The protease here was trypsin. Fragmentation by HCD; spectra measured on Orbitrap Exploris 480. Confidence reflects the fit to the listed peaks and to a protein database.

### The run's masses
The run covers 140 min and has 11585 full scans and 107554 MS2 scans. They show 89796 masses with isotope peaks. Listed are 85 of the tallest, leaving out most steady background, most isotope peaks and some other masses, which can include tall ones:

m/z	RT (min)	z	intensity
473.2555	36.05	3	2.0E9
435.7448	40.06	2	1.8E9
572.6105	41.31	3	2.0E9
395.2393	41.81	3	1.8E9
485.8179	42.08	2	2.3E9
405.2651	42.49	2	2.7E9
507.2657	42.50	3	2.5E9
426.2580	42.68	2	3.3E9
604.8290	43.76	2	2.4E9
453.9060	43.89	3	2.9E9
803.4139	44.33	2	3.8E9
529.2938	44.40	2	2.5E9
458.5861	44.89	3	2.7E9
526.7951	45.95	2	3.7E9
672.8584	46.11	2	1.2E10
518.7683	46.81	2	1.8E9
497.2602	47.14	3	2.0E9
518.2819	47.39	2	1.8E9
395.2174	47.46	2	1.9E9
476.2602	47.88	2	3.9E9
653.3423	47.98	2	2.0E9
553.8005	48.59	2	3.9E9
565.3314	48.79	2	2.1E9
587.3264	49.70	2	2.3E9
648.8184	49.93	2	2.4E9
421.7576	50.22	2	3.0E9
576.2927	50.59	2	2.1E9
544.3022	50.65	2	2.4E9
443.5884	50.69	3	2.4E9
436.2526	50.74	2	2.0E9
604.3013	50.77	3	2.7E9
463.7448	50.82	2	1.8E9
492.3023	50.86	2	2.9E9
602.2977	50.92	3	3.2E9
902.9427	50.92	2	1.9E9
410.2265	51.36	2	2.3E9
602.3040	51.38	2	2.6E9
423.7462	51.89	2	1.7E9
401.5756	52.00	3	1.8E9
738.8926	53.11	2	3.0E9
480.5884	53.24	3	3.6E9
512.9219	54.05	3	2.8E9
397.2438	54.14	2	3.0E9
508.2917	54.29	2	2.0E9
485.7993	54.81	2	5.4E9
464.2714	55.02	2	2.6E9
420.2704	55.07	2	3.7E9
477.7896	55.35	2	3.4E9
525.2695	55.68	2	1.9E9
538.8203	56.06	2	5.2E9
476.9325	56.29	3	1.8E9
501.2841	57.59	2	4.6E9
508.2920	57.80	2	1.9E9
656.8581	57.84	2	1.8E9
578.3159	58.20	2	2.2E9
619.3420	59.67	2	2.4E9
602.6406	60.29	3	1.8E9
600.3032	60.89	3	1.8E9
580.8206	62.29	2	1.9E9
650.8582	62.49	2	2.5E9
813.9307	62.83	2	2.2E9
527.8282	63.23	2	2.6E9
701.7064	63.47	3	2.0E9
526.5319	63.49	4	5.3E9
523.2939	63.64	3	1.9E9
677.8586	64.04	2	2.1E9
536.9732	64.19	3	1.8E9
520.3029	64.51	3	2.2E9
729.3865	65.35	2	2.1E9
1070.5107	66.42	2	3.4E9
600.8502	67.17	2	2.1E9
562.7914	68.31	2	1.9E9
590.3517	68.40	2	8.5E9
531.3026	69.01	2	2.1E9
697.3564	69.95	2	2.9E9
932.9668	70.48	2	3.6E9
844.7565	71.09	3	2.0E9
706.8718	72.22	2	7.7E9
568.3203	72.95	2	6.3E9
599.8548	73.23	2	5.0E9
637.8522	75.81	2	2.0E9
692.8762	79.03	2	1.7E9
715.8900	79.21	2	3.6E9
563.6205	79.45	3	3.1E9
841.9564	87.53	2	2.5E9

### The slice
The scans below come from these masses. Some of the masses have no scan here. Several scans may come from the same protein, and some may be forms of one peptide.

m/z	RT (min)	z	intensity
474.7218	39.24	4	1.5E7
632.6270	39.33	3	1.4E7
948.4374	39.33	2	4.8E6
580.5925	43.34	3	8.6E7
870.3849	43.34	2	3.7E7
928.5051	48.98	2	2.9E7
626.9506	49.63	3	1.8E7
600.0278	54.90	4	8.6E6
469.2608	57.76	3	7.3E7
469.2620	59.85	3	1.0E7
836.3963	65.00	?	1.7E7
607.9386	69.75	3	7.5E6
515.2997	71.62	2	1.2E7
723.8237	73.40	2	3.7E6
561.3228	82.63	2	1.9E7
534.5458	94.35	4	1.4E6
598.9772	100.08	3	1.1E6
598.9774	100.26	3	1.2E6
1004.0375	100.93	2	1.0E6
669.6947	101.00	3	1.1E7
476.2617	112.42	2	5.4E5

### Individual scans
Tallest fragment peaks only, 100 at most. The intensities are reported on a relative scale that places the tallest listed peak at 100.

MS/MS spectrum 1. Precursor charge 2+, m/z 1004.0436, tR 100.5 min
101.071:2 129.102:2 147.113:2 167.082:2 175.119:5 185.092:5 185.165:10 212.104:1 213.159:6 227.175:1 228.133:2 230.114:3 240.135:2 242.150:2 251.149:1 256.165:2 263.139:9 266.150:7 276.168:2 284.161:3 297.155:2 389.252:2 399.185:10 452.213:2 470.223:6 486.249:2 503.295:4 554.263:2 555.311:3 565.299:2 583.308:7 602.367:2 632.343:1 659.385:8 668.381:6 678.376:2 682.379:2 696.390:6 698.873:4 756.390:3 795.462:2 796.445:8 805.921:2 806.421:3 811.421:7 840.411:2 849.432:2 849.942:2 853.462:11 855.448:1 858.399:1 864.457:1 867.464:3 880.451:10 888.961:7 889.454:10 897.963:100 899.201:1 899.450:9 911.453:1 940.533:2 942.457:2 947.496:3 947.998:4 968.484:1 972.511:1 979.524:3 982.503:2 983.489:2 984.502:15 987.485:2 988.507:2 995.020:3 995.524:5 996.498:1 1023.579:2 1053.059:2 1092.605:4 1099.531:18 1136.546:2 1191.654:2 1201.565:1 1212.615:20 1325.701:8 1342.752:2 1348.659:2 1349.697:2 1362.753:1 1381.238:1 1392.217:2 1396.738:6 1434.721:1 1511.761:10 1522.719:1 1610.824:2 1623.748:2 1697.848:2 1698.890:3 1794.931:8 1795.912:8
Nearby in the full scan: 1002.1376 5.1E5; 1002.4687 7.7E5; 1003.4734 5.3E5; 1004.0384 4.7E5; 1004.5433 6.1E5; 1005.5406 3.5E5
Matched peaks: 175.119 (y1 +R), 276.168 (y2 +T), 389.252 (y3 +L), 503.295 (y4 +N), 602.367 (y5 +V), 659.385 (y6 +G), 796.445 (y7 +H), 853.462 (y8 +G), 984.502 (y9 +M), 1099.531 (y10 +D), 1212.615 (y11 +L), 1325.701 (y12 +L), 1396.738 (y13 +A), 698.873 (y13++), 1511.761 (y14 +D), 756.390 (y14++), 1610.824 (y15 +V), 805.921 (y15++), 1697.848 (y16 +S), 849.432 (y16++), 1794.931 (y17 +P), 897.963 (y17++), 947.496 (y18++ +V), 213.159 (b2 +LV), 682.379 (b7), 795.462 (b8 +L), 1023.579 (b10 +LD), 888.961 (y17-H2O++), 889.454 (y17-NH3++), 185.165 (a2), 995.020 (precursor-H2O++), 995.524 (precursor-NH3++), 167.082 (int. PS-H2O), 185.092 (int. PS), 227.175 (int. LL), 228.133 (int. NL), 266.150 (int. VPS-H2O), 284.161 (int. VPS), 399.185 (int. PSVD), 470.223 (int. PSVDA), 583.308 (int. PSVDAL), 806.421 (y15++ 13C), 947.998 (y18++ 13C)
Suggested sequence: LVPSVDALLDMGHGVNLTR
Reliability: 90%

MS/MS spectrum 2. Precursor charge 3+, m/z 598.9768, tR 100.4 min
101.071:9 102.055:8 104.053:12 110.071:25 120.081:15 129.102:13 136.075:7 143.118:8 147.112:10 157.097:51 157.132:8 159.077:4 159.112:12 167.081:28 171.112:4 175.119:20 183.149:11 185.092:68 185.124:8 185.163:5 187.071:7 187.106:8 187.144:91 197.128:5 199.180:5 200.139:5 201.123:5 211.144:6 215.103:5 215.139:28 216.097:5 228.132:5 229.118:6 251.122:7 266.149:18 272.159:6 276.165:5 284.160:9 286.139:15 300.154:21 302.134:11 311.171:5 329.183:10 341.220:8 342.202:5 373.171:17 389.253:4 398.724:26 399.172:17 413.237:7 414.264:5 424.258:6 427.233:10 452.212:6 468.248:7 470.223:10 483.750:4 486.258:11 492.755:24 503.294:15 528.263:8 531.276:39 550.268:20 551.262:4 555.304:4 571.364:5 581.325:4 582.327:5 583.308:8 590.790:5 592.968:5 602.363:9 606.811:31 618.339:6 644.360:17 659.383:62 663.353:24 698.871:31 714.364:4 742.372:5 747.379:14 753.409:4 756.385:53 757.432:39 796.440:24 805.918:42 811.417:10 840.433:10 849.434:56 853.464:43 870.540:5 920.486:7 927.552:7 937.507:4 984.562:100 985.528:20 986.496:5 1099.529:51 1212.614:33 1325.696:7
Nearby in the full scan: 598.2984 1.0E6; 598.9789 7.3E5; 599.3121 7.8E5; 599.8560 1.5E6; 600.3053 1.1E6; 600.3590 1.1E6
Against scan 1, the neutral mass is about 212.16 Da lighter. The peaks in common include scan 1's y8, y10, y11, y12, y13++, y14++, y15++ and y16++. Moved by the same mass: that scan's b7 to 470.223 (b5 here), b8 to 583.308 (b6 here), b10 to 811.417 (b8 here).
Matched peaks: 175.119 (y1 +R), 276.165 (y2 +T), 389.253 (y3 +L), 503.294 (y4 +N), 602.363 (y5 +V), 659.383 (y6 +G), 796.440 (y7 +H), 398.724 (y7++), 853.464 (y8 +G), 427.233 (y8++), 492.755 (y9++ +M), 1099.529 (y10 +D), 550.268 (y10++), 1212.614 (y11 +L), 606.811 (y11++), 1325.696 (y12 +L), 663.353 (y12++), 698.871 (y13++ +A), 756.385 (y14++ +D), 805.918 (y15++ +V), 849.434 (y16++ +S), 185.092 (b2 +PS), 284.160 (b3 +V), 470.223 (b5 +DA), 583.308 (b6 +L), 811.417 (b8 +LD), 483.750 (y9-H2O++), 747.379 (y14-H2O++), 840.433 (y16-H2O++), 167.081 (b2-H2O), 266.149 (b3-H2O), 452.212 (b5-H2O), 157.097 (a2), 592.968 (precursor-H2O+++), 159.077 (int. DA-CO), 159.112 (int. SV-CO), 187.071 (int. DA), 187.106 (int. SV), 187.144 (int. LT-CO), 197.128 (int. LT-H2O), 200.139 (int. NL-CO), 201.123 (int. LD-CO), 215.103 (int. VD), 215.139 (int. LT), 228.132 (int. NL), 229.118 (int. LD), 286.139 (int. VDA), 300.154 (int. DAL), 302.134 (int. SVD), 311.171 (int. NLT-H2O), 329.183 (int. NLT), 342.202 (int. LLD), 373.171 (int. SVDA), 413.237 (int. DALL), 104.053 (Imm-M), 110.071 (Imm-H)
Suggested sequence: PSVDALLDMGHGVNLTR
Reliability: 99%

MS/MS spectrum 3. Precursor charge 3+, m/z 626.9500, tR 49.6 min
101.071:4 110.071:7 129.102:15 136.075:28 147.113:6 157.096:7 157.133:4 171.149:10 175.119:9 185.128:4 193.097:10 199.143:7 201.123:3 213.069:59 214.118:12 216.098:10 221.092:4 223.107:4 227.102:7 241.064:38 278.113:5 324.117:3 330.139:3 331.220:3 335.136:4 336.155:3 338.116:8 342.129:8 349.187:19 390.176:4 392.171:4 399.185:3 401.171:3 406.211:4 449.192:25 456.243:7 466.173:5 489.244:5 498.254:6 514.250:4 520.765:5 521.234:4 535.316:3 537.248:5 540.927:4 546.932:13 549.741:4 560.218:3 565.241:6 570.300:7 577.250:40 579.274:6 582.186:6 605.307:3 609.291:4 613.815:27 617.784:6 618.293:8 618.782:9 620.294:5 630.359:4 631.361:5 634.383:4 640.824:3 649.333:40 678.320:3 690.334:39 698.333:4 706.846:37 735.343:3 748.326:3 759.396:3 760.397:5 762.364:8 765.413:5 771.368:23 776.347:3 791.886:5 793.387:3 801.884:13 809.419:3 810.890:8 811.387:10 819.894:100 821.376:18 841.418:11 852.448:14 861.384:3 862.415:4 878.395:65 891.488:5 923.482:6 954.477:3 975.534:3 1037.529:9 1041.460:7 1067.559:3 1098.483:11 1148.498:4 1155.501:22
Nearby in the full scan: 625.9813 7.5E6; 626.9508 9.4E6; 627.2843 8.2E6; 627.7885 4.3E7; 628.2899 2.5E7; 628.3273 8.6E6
Matched peaks: 175.119 (y1 +R), 331.220 (y2 +R), 456.243 (y8++), 520.765 (y9++ +E), 570.300 (y10++ +V), 613.815 (y11++ +S), 649.333 (y12++ +A), 706.846 (y13++ +D), 771.368 (y14++ +E), 819.894 (y15++ +P), 546.932 (y15+++), 241.064 (b2 +C[+39.9949]P), 338.116 (b3 +P), 582.186 (b5 +ED), 605.307 (y11-NH3++), 640.824 (y12-NH3++), 698.333 (y13-NH3++), 762.364 (y14-H2O++), 810.890 (y15-H2O++), 811.387 (y15-NH3++), 213.069 (a2), 324.117 (int. PED-H2O), 342.129 (int. PED), 110.071 (Imm-H)
Suggested sequence: C[+39.9949]PPEDASVEHLSGGERR
Reliability: 75%

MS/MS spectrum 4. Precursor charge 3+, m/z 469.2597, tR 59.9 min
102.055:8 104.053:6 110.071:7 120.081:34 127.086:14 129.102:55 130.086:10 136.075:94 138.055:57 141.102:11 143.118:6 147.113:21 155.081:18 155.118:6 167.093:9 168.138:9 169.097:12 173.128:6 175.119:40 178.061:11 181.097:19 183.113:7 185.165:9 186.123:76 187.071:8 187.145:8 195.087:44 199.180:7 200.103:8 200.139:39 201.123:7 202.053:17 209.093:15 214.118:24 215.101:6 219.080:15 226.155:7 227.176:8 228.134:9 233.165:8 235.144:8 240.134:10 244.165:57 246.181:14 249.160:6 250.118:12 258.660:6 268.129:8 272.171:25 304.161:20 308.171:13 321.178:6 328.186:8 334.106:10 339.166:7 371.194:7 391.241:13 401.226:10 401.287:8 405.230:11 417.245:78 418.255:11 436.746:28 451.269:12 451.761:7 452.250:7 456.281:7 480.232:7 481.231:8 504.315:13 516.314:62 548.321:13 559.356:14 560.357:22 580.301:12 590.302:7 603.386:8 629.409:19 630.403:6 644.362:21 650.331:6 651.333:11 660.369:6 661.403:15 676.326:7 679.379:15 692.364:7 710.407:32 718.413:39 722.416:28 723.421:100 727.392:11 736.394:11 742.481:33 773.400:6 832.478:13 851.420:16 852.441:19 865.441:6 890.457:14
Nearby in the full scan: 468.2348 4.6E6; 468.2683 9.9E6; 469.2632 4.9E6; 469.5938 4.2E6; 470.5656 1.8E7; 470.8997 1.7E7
Matched peaks: 175.119 (y1 +R), 417.245 (y3 +EL), 516.314 (y4 +V), 258.660 (y4++), 679.379 (y5 +Y), 187.071 (b2 +DA), 727.392 (b7), 890.457 (b8 +Y), 102.055 (Imm-E), 136.075 (Imm-Y)
Suggested sequence: DAKIDAIYVELR
Reliability: 90%
Likely also present: AM[+15.9949]DVLFPK (2+, m/z 468.75): 147.113 (y1), 219.080 (b2), 244.165 (y2), 334.106 (b3), 504.315 (y4), 603.386 (y5), 718.413 (y6)

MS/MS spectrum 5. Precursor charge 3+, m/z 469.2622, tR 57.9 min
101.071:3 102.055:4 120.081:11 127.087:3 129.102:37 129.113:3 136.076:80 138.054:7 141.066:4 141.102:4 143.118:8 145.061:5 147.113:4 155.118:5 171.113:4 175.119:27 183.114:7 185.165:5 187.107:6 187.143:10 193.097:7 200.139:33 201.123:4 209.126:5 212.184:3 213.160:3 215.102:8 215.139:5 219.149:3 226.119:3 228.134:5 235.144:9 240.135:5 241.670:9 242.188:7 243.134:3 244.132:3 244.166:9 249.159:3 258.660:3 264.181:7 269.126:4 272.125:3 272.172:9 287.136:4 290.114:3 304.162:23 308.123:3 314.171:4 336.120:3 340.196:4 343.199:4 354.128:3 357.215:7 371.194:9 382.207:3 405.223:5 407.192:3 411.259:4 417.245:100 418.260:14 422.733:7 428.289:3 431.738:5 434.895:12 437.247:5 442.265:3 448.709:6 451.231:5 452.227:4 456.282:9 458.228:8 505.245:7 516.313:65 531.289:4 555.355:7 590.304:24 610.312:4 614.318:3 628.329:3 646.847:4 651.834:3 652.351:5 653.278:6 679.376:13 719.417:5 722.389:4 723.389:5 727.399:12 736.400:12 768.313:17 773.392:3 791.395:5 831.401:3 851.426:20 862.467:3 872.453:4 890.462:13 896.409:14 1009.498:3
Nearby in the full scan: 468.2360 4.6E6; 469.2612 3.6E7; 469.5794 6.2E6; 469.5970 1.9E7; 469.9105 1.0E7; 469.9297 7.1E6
Same precursor as scan 4, but 2 min earlier. Shared peaks include scan 4's b7, b8, y1, y3, y4, y4++ and y5.
Matched peaks: 175.119 (y1 +R), 417.245 (y3 +EL), 209.126 (y3++), 516.313 (y4 +V), 258.660 (y4++), 679.376 (y5 +Y), 340.196 (y5++), 614.318 (b6), 727.399 (b7 +I), 890.462 (b8 +Y), 872.453 (b8-H2O), 862.467 (a8), 357.215 (int. KID), 102.055 (Imm-E), 129.113 (Imm-R), 136.076 (Imm-Y)
Suggested sequence: DAKIDAIYVELR
Reliability: 70%
Lower-ranked matches: DAKIDAIYVLER (10%)
Likely also present: NIGIIKDSDFER (3+, m/z 469.58): 228.134 (b2), 304.162 (y2), 451.231 (y3), 768.313 (y6), 896.409 (y7), 1009.498 (y8)

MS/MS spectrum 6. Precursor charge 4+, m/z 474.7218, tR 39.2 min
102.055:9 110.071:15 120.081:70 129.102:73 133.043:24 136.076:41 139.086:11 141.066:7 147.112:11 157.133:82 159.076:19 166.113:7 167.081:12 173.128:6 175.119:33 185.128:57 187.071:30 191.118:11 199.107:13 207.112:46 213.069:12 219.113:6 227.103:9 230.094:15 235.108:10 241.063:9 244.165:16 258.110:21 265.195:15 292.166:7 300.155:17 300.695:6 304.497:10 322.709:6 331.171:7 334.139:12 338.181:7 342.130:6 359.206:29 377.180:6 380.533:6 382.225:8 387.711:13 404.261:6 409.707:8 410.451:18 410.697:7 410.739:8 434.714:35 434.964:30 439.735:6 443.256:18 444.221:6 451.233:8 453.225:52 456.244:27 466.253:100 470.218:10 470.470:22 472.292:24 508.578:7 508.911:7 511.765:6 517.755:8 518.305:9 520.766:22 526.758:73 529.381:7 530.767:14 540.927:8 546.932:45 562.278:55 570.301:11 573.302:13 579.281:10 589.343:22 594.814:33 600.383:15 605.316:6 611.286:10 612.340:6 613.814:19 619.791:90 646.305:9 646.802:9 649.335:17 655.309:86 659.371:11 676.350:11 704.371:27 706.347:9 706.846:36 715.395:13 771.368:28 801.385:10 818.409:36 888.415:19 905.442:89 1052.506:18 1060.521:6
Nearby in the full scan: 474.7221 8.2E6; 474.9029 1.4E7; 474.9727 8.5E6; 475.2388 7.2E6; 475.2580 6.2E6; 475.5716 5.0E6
Matched peaks: 175.119 (y1 +R), 166.113 (y2++ +R), 331.171 (y6++), 387.711 (y7++ +L), 456.244 (y8++ +H), 304.497 (y8+++), 520.766 (y9++ +E), 570.301 (y10++ +V), 380.533 (y10+++), 613.814 (y11++ +S), 649.335 (y12++ +A), 706.846 (y13++ +D), 771.368 (y14++ +E), 546.932 (y15+++ +P), 410.451 (y15++++), 579.281 (y16+++ +P), 434.714 (y16++++), 133.043 (a1), 230.094 (a2), 470.218 (precursor-H2O++++), 470.470 (precursor-NH3++++), 102.055 (Imm-E), 110.071 (Imm-H), 434.964 (y16++++ 13C)
Suggested sequence: C[+57.0215]PPEDASVEHLSGGERR
Reliability: 98%

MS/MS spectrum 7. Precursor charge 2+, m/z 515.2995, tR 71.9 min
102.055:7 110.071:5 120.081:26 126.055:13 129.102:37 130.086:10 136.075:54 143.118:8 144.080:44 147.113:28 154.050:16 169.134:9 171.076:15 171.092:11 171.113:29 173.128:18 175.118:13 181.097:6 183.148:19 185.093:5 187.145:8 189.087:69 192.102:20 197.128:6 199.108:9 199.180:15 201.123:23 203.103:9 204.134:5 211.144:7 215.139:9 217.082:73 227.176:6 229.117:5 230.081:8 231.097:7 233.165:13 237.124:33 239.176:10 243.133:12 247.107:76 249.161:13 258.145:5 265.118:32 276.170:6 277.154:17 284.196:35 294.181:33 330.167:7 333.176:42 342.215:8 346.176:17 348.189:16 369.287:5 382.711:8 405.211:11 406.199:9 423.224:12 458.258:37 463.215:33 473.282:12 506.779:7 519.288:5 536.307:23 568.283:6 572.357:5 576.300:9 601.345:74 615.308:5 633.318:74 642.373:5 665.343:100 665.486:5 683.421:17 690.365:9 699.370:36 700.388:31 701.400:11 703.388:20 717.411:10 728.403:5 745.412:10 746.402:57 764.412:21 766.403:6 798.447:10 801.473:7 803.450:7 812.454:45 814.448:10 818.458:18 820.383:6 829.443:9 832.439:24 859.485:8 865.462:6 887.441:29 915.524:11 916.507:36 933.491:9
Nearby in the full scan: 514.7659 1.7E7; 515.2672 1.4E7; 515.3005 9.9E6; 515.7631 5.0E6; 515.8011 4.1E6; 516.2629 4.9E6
Matched peaks: 147.113 (y1 +K), 204.134 (y2 +G), 348.189 (y4 +GS), 463.215 (y5 +N[+0.9840]), 576.300 (y6 +L), 633.318 (y7 +G), 746.402 (y8 +I), 859.485 (y9 +I), 916.507 (y10 +G), 171.113 (b2 +IG), 284.196 (b3 +I), 129.102 (y1-H2O), 130.086 (y1-NH3), 615.308 (y7-H2O), 143.118 (a2)
Suggested sequence: IGIIGLN[+0.9840]GSGK
Reliability: 99%

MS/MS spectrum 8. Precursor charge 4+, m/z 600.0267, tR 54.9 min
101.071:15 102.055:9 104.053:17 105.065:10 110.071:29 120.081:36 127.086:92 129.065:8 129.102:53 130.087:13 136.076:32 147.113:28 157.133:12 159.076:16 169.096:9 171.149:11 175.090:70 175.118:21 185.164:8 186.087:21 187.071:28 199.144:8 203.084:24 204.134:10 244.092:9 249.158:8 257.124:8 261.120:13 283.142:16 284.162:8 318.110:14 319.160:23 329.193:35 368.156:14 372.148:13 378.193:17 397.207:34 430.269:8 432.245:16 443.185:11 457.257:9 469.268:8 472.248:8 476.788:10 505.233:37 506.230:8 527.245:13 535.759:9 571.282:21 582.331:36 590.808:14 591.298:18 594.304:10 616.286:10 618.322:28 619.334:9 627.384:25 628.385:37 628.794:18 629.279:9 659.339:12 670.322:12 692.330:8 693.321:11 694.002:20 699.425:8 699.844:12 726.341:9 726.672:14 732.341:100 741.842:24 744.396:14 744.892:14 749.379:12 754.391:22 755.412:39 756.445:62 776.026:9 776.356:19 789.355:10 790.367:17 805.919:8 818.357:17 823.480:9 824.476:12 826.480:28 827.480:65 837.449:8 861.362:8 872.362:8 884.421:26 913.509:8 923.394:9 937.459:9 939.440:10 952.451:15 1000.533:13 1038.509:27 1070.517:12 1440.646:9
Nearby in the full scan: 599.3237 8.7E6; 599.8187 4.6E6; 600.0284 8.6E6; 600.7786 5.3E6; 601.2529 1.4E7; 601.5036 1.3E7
Matched peaks: 175.118 (y1 +R), 505.233 (y5), 618.322 (y6 +L), 378.193 (y7++ +H), 884.421 (y8 +E), 1070.517 (y10 +SV), 535.759 (y10++), 571.282 (y11++ +A), 628.794 (y12++ +D), 693.321 (y13++ +E), 741.842 (y14++ +P), 790.367 (y15++ +P), 527.245 (y15+++), 670.322 (y18+++ +LRC[+57.0215]), 694.002 (y19+++ +A), 732.341 (y20+++ +D), 776.026 (y21+++ +M), 203.084 (b2 +AM), 318.110 (b3 +D), 818.357 (b7), 939.440 (y17-H2O++), 175.090 (a2), 244.092 (int. GGE), 102.055 (Imm-E), 104.053 (Imm-M), 110.071 (Imm-H), 776.356 (y21+++ 13C)
Suggested sequence: AMDALRC[+57.0215]PPEDASVEHLSGGER
Reliability: 95%

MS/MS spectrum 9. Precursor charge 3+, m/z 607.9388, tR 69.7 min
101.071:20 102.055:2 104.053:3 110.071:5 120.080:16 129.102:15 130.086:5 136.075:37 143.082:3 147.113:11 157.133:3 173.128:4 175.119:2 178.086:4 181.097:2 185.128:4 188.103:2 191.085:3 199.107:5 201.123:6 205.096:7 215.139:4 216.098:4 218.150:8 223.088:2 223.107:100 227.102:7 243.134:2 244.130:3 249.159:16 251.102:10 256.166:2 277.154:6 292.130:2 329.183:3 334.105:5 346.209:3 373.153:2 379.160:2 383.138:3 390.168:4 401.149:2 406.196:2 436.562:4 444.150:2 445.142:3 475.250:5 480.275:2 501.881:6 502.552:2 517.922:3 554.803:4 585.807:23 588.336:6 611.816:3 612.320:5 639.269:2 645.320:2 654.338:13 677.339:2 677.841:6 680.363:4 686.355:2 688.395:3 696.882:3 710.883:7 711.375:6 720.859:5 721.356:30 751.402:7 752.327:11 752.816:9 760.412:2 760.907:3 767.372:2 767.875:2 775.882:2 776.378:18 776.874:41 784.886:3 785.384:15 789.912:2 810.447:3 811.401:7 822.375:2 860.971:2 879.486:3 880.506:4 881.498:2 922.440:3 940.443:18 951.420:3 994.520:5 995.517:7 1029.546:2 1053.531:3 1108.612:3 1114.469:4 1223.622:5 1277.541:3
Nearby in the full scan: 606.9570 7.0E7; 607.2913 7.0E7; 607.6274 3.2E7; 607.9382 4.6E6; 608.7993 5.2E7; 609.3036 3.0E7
Matched peaks: 147.113 (y1 +K), 822.375 (y7), 951.420 (y8 +E), 1277.541 (y10 +YY), 639.269 (y10++), 752.327 (y12++ +PE), 501.881 (y12+++), 205.096 (b2 +FG), 1114.469 (b9), 129.102 (y1-H2O), 130.086 (y1-NH3), 244.130 (y2-H2O), 102.055 (Imm-E), 104.053 (Imm-M), 120.080 (Imm-F), 136.075 (Imm-Y)
Suggested sequence: FGLPEYYEDADKMDK selected as M+1
Reliability: 75%

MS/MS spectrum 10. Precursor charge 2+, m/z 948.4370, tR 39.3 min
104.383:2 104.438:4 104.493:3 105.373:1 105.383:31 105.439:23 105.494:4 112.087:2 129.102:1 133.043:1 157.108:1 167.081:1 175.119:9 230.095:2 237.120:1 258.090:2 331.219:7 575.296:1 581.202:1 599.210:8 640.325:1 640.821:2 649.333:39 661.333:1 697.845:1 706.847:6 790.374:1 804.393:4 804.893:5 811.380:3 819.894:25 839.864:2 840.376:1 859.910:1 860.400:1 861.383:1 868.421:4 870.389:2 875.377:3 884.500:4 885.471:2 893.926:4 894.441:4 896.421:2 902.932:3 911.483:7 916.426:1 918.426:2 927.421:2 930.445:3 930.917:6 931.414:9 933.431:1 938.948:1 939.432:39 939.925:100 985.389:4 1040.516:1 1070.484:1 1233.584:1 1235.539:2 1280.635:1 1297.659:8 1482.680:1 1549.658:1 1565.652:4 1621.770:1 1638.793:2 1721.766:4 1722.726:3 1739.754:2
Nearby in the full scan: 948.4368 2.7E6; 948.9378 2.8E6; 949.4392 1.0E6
The same neutral mass as scan 6, at another charge and at about the same time. Recurring here: that scan's y1, y12++ and y13++.
Matched peaks: 175.119 (y1 +R), 331.219 (y2 +R), 661.333 (y6), 911.483 (y8 +HL), 1040.516 (y9 +E), 1297.659 (y12 +ASV), 649.333 (y12++), 706.847 (y13++ +D), 1638.793 (y15 +PE), 819.894 (y15++), 868.421 (y16++ +P), 258.090 (b2 +C[+57.0215]P), 599.210 (b5 +PED), 985.389 (b9), 1235.539 (b11 +HL), 1565.652 (b15), 1721.766 (b16 +R), 861.383 (b16++), 157.108 (y1-H2O), 894.441 (y8-NH3), 1280.635 (y12-NH3), 640.325 (y12-H2O++), 640.821 (y12-NH3++), 697.845 (y13-H2O++), 1621.770 (y15-NH3), 811.380 (y15-NH3++), 859.910 (y16-NH3++), 581.202 (b5-H2O), 133.043 (a1), 230.095 (a2), 939.432 (precursor-H2O++), 939.925 (precursor-NH3++), 112.087 (Imm-R-NH3)
Suggested sequence: C[+57.0215]PPEDASVEHLSGGERR
Reliability: 85%
Lower-ranked matches: C[+57.0215]PPEDATVDHLSGGERR (10%)

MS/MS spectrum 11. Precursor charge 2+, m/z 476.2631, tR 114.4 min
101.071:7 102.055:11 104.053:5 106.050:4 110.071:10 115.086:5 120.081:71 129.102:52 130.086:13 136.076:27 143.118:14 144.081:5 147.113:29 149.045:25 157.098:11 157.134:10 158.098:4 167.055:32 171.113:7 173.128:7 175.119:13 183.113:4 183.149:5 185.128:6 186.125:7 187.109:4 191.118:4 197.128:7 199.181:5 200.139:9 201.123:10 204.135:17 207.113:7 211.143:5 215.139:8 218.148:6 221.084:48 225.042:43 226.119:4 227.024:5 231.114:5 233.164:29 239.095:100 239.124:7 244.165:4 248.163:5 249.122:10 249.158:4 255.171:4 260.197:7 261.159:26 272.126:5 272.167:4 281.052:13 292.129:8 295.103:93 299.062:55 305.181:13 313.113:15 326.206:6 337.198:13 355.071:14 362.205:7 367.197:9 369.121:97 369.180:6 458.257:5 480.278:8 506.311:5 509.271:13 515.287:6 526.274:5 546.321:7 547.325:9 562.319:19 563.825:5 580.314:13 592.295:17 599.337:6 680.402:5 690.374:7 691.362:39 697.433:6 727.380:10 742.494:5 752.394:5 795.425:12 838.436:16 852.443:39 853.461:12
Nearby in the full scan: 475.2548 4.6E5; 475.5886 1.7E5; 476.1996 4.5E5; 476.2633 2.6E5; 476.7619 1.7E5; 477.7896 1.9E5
Matched peaks: none
Suggested sequence: not identified
Some peaks fit a peptide that may have been co-isolated: IFVTEGTGK (2+, m/z 476.26): 147.113 (y1), 204.135 (y2), 261.159 (b2), 305.181 (y3), 362.205 (y4), 592.295 (y6), 691.362 (y7), 838.436 (y8)

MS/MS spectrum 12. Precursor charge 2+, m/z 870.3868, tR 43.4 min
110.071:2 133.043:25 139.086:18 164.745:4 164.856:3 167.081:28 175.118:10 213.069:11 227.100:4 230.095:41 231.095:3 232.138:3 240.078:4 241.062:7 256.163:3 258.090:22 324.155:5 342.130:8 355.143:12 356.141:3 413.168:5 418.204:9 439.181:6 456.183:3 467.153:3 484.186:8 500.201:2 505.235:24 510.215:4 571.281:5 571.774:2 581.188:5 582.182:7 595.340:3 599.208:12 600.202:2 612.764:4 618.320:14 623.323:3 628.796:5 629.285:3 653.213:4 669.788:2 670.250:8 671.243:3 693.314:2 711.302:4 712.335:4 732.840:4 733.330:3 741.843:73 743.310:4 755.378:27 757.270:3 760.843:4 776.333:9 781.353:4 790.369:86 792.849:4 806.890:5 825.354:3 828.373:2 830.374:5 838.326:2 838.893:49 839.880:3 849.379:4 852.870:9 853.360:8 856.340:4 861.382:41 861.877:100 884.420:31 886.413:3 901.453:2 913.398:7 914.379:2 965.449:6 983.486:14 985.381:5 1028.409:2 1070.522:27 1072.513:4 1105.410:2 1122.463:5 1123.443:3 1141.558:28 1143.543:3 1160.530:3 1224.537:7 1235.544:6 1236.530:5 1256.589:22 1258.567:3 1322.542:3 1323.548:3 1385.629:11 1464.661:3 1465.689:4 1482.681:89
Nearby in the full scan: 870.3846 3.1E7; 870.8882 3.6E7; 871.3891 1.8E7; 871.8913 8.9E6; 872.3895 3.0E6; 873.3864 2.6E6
Relative to scan 6, this peptide measures about 156.10 Da lighter. Shared peaks include that scan's y1. Shifted by that mass, divided by the ion's charge: that scan's y12++ to 571.281 (y11++ here), y13++ to 628.796 (y12++ here), y14++ to 693.314 (y13++ here).
Matched peaks: 175.118 (y1 +R), 418.204 (y4 +GGE), 505.235 (y5 +S), 618.320 (y6 +L), 755.378 (y7 +H), 884.420 (y8 +E), 983.486 (y9 +V), 1070.522 (y10 +S), 1141.558 (y11 +A), 571.281 (y11++), 1256.589 (y12 +D), 628.796 (y12++), 1385.629 (y13 +E), 693.314 (y13++), 1482.681 (y14 +P), 741.843 (y14++), 790.369 (y15++ +P), 258.090 (b2 +C[+57.0215]P), 355.143 (b3 +P), 484.186 (b4 +E), 599.208 (b5 +D), 670.250 (b6 +A), 1235.544 (b11), 1464.661 (y14-H2O), 732.840 (y14-H2O++), 733.330 (y14-NH3++), 240.078 (b2-H2O), 133.043 (a1), 230.095 (a2), 861.382 (precursor-H2O++), 861.877 (precursor-NH3++), 227.100 (int. PE), 324.155 (int. PPE), 342.130 (int. PED), 413.168 (int. PEDA), 439.181 (int. PPED), 500.201 (int. PEDAS), 510.215 (int. PPEDA), 110.071 (Imm-H)
Suggested sequence: C[+57.0215]PPEDASVEHLSGGER
Reliability: 99%
Likely also present: GVVM[+15.9949]NPVDHPM[+15.9949]GGGEGR (2+, m/z 870.89): 232.138 (y2), 256.163 (b3), 776.333 (y8), 913.398 (y9), 965.449 (b9), 1224.537 (y12)

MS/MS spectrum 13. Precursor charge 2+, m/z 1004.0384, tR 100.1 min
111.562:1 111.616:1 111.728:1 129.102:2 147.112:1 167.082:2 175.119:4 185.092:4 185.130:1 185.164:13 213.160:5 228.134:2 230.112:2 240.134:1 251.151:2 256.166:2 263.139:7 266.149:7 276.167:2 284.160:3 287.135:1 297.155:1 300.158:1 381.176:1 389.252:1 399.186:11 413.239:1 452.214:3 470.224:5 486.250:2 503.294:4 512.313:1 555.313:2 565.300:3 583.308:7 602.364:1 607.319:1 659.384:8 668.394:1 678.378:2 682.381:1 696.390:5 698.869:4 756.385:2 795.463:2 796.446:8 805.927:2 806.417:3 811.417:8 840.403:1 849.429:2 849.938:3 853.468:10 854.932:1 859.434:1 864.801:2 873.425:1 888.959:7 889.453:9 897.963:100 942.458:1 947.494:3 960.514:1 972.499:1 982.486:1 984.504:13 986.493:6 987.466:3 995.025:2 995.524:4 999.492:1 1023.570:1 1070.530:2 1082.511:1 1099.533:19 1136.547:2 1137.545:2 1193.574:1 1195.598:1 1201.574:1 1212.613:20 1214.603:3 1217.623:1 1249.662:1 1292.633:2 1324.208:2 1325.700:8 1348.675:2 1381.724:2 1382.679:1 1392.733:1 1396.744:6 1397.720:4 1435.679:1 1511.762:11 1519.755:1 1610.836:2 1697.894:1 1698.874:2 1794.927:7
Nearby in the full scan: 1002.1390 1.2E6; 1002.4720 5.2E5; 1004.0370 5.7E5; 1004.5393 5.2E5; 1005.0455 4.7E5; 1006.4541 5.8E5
Same precursor as scan 1 and at about the same time. Shared peaks include scan 1's y14, y14++, y15, y15++, y16++, y17, y17++ and y18++.
Matched peaks: 175.119 (y1 +R), 276.167 (y2 +T), 389.252 (y3 +L), 503.294 (y4 +N), 602.364 (y5 +V), 659.384 (y6 +G), 796.446 (y7 +H), 853.468 (y8 +G), 984.504 (y9 +M), 1099.533 (y10 +D), 1212.613 (y11 +L), 1325.700 (y12 +L), 1396.744 (y13 +A), 698.869 (y13++), 1511.762 (y14 +D), 756.385 (y14++), 1610.836 (y15 +V), 805.927 (y15++), 849.429 (y16++ +S), 1794.927 (y17 +P), 897.963 (y17++), 947.494 (y18++ +V), 213.160 (b2 +LV), 682.381 (b7), 795.463 (b8 +L), 1023.570 (b10 +LD), 1082.511 (y10-NH3), 1195.598 (y11-NH3), 888.959 (y17-H2O++), 889.453 (y17-NH3++), 185.164 (a2), 995.025 (precursor-H2O++), 995.524 (precursor-NH3++), 167.082 (int. PS-H2O), 185.092 (int. PS), 185.130 (int. AL), 228.134 (int. NL), 266.149 (int. VPS-H2O), 284.160 (int. VPS), 300.158 (int. DAL), 399.186 (int. PSVD), 413.239 (int. DALL), 470.224 (int. PSVDA), 583.308 (int. PSVDAL), 849.938 (y16++ 13C)
Suggested sequence: LVPSVDALLDMGHGVNLTR
Reliability: 99%

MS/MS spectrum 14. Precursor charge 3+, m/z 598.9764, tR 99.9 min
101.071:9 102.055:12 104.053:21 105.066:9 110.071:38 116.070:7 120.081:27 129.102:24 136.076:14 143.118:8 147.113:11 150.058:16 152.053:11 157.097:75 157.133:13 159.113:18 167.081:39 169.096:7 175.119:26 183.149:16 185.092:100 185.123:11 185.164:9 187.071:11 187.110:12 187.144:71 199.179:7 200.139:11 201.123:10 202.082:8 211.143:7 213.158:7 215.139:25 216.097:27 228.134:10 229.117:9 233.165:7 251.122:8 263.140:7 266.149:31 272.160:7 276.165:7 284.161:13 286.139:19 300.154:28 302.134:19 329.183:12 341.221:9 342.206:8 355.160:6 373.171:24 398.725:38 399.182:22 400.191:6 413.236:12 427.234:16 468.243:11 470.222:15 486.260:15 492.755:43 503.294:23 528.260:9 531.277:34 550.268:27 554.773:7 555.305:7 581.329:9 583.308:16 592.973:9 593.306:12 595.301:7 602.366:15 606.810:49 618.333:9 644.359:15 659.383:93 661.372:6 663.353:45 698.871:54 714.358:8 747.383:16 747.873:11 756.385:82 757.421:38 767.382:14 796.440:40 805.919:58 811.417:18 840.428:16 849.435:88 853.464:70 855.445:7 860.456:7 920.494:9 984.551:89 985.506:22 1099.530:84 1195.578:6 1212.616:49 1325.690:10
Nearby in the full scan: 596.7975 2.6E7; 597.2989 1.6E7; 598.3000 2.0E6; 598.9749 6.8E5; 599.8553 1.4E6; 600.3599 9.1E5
Same precursor as scan 2 and at about the same time. Shared peaks include that scan's y11, y11++, y12, y12++, y13++, y14++, y15++ and y16++.
Matched peaks: 175.119 (y1 +R), 276.165 (y2 +T), 503.294 (y4 +NL), 602.366 (y5 +V), 659.383 (y6 +G), 796.440 (y7 +H), 398.725 (y7++), 853.464 (y8 +G), 427.234 (y8++), 492.755 (y9++ +M), 1099.530 (y10 +D), 550.268 (y10++), 1212.616 (y11 +L), 606.810 (y11++), 1325.690 (y12 +L), 663.353 (y12++), 698.871 (y13++ +A), 756.385 (y14++ +D), 805.919 (y15++ +V), 849.435 (y16++ +S), 185.092 (b2 +PS), 284.161 (b3 +V), 399.182 (b4 +D), 470.222 (b5 +A), 583.308 (b6 +L), 811.417 (b8 +LD), 1195.578 (y11-NH3), 747.383 (y14-H2O++), 747.873 (y14-NH3++), 840.428 (y16-H2O++), 167.081 (b2-H2O), 266.149 (b3-H2O), 157.097 (a2), 592.973 (precursor-H2O+++), 593.306 (precursor-NH3+++), 187.071 (int. DA), 187.144 (int. LT-CO), 200.139 (int. NL-CO), 201.123 (int. LD-CO), 215.139 (int. LT), 228.134 (int. NL), 229.117 (int. LD), 286.139 (int. VDA), 300.154 (int. DAL), 302.134 (int. SVD), 329.183 (int. NLT), 373.171 (int. SVDA), 413.236 (int. DALL), 104.053 (Imm-M), 110.071 (Imm-H)
Suggested sequence: PSVDALLDMGHGVNLTR
Reliability: 99%

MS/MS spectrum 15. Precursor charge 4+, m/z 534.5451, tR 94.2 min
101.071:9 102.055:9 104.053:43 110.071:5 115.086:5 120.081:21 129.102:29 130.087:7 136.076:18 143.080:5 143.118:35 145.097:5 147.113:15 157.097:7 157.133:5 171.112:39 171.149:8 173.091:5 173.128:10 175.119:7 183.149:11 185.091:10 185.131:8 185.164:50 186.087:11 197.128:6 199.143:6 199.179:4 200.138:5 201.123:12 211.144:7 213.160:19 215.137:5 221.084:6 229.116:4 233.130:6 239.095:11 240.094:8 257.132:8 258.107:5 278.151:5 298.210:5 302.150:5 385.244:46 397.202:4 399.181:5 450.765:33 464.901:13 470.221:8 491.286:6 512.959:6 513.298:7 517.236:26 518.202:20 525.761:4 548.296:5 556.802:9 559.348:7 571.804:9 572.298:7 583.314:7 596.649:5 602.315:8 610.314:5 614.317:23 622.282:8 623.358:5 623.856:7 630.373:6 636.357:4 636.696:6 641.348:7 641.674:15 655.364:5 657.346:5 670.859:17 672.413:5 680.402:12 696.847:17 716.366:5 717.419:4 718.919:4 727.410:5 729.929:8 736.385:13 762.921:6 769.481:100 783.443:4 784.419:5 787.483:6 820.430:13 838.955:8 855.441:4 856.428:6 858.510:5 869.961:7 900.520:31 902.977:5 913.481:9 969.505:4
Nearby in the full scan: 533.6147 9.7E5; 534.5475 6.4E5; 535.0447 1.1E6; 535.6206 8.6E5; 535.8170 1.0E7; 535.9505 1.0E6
Against scan 1, the neutral mass is about 128.08 Da heavier. Shared peaks include scan 1's b2. Moved by the same mass, divided by the ion's charge: that scan's y13++ to 762.921 (y14++ here), y14++ to 820.430 (y15++ here), y15++ to 869.961 (y16++ here), y16++ to 913.481 (y17++ here).
Matched peaks: 147.113 (y1 +K), 787.483 (y7), 491.286 (y9++ +GH), 556.802 (y10++ +M), 614.317 (y11++ +D), 670.859 (y12++ +L), 727.410 (y13++ +L), 762.921 (y14++ +A), 820.430 (y15++ +D), 869.961 (y16++ +V), 913.481 (y17++ +S), 641.674 (y18+++ +P), 213.160 (b2 +LV), 129.102 (y1-H2O), 130.087 (y1-NH3), 548.296 (y10-NH3++), 185.164 (a2), 298.210 (int. ALL), 470.221 (int. PSVDA), 104.053 (Imm-M), 110.071 (Imm-H)
Suggested sequence: LVPSVDALLDMGHGVNLTRK
Reliability: 99%

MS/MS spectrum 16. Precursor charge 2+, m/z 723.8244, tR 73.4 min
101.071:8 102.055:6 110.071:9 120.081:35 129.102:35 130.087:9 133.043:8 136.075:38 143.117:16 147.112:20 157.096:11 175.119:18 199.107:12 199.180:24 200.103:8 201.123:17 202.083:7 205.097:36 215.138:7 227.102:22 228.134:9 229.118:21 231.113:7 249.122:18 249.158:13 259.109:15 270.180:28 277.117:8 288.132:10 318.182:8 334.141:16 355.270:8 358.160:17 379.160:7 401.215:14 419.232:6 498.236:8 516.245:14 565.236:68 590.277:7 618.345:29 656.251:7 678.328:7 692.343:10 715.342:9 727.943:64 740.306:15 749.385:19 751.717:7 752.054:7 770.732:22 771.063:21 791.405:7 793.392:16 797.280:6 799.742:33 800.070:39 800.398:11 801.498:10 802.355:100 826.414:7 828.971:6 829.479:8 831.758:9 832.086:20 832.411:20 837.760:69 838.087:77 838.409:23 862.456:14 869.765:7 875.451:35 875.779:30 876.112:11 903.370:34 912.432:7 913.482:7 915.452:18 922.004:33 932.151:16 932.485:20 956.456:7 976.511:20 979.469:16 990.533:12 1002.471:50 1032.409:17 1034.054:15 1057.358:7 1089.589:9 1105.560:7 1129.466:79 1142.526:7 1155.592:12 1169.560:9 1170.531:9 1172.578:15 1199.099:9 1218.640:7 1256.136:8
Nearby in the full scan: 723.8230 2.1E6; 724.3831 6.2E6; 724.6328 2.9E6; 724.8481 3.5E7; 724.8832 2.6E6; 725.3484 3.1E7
Matched peaks: 147.112 (y1 +K), 740.306 (y6), 903.370 (y7 +Y), 1032.409 (y8 +E), 1129.466 (y9 +P), 565.236 (y9++), 205.097 (b2 +FG), 318.182 (b3 +L), 129.102 (y1-H2O), 130.087 (y1-NH3), 102.055 (Imm-E), 120.081 (Imm-F), 136.075 (Imm-Y)
Suggested sequence: FGLPEYYEDADK
Reliability: 99%

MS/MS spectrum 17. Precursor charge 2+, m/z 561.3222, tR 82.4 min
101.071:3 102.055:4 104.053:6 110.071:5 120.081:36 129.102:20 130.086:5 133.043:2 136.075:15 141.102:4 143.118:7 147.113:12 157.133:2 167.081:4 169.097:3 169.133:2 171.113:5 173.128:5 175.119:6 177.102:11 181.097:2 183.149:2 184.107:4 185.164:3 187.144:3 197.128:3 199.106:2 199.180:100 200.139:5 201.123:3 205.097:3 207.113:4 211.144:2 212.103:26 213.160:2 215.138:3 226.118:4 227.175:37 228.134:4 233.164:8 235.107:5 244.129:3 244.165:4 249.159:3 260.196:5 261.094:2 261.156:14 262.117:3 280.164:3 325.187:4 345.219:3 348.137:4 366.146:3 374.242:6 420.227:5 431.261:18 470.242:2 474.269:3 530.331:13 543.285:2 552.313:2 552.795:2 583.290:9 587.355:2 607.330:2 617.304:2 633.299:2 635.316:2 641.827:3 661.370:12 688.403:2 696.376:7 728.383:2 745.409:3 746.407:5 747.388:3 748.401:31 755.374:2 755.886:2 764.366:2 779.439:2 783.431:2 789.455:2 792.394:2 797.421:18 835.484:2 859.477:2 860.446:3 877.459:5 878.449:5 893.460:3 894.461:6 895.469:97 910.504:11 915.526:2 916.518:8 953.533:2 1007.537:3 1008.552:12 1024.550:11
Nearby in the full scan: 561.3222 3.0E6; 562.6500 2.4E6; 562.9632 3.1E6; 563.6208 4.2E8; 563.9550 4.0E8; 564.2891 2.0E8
Matched peaks: 147.113 (y1 +K), 261.156 (y2 +N), 431.261 (y4 +GL), 530.331 (y5 +V), 661.370 (y6 +M), 895.469 (y8 +FS), 1008.552 (y9 +I), 227.175 (b2 +II), 374.242 (b3 +F), 748.401 (b7), 129.102 (y1-H2O), 130.086 (y1-NH3), 244.129 (y2-NH3), 877.459 (y8-H2O), 878.449 (y8-NH3), 199.180 (a2), 552.313 (precursor-H2O++), 143.118 (int. GL-CO), 171.113 (int. GL), 200.139 (int. LN-CO), 207.113 (int. FS-CO), 228.134 (int. LN), 235.107 (int. FS), 348.137 (int. FSM-H2O), 366.146 (int. FSM), 104.053 (Imm-M), 120.081 (Imm-F)
Suggested sequence: IIFSMVGLNK
Reliability: 99%

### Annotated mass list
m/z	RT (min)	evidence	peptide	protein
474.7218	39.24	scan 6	C[+57.0215]PPEDASVEHLSGGERR	ettA
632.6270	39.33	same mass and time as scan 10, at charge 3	C[+57.0215]PPEDASVEHLSGGERR	ettA
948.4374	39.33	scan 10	C[+57.0215]PPEDASVEHLSGGERR	ettA
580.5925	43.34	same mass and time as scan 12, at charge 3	C[+57.0215]PPEDASVEHLSGGER	ettA
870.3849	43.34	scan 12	C[+57.0215]PPEDASVEHLSGGER	ettA
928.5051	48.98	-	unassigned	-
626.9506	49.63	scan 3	C[+39.9949]PPEDASVEHLSGGERR (uncertain)	ettA, if the peptide is right
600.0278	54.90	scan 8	AMDALRC[+57.0215]PPEDASVEHLSGGER	ettA
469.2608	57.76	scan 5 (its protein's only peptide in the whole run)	DAKIDAIYVELR (uncertain)	Uncharacterized protein (A0A943DXB6), if the peptide is right (rests on one peptide)
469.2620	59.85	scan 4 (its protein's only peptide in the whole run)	DAKIDAIYVELR	Uncharacterized protein (A0A943DXB6) (rests on one peptide)
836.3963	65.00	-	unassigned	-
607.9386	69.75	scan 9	FGLPEYYEDADKMDK selected as M+1 (uncertain)	ettA, if the peptide is right
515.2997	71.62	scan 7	IGIIGLN[+0.9840]GSGK	ettA
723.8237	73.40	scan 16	FGLPEYYEDADK	ettA
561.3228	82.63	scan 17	IIFSMVGLNK	ettA
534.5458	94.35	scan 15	LVPSVDALLDMGHGVNLTRK	ddh
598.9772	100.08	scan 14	PSVDALLDMGHGVNLTR	ddh
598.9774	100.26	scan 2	PSVDALLDMGHGVNLTR	ddh
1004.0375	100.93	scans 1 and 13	LVPSVDALLDMGHGVNLTR	ddh
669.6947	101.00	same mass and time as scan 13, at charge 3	LVPSVDALLDMGHGVNLTR	ddh
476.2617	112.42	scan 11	unassigned	-

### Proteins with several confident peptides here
- Scans 1, 2, 13, 14 and 15: 3 peptides of Meso-diaminopimelate D-dehydrogenase (ddh, A0A6N2QX57, Bacteroides intestinalis). These scans cover residues 215-234 of its 299 residues.
- Scans 6, 7, 8, 10, 12, 16 and 17: 6 peptides of Energy-dependent translational throttle protein EttA (ettA, A0A414ZVL0, Bacteroides intestinalis). These scans cover residues 9-18, 41-51, 117-128 and 158-180 of its 565 residues. Scans 3 and 9 may belong here too.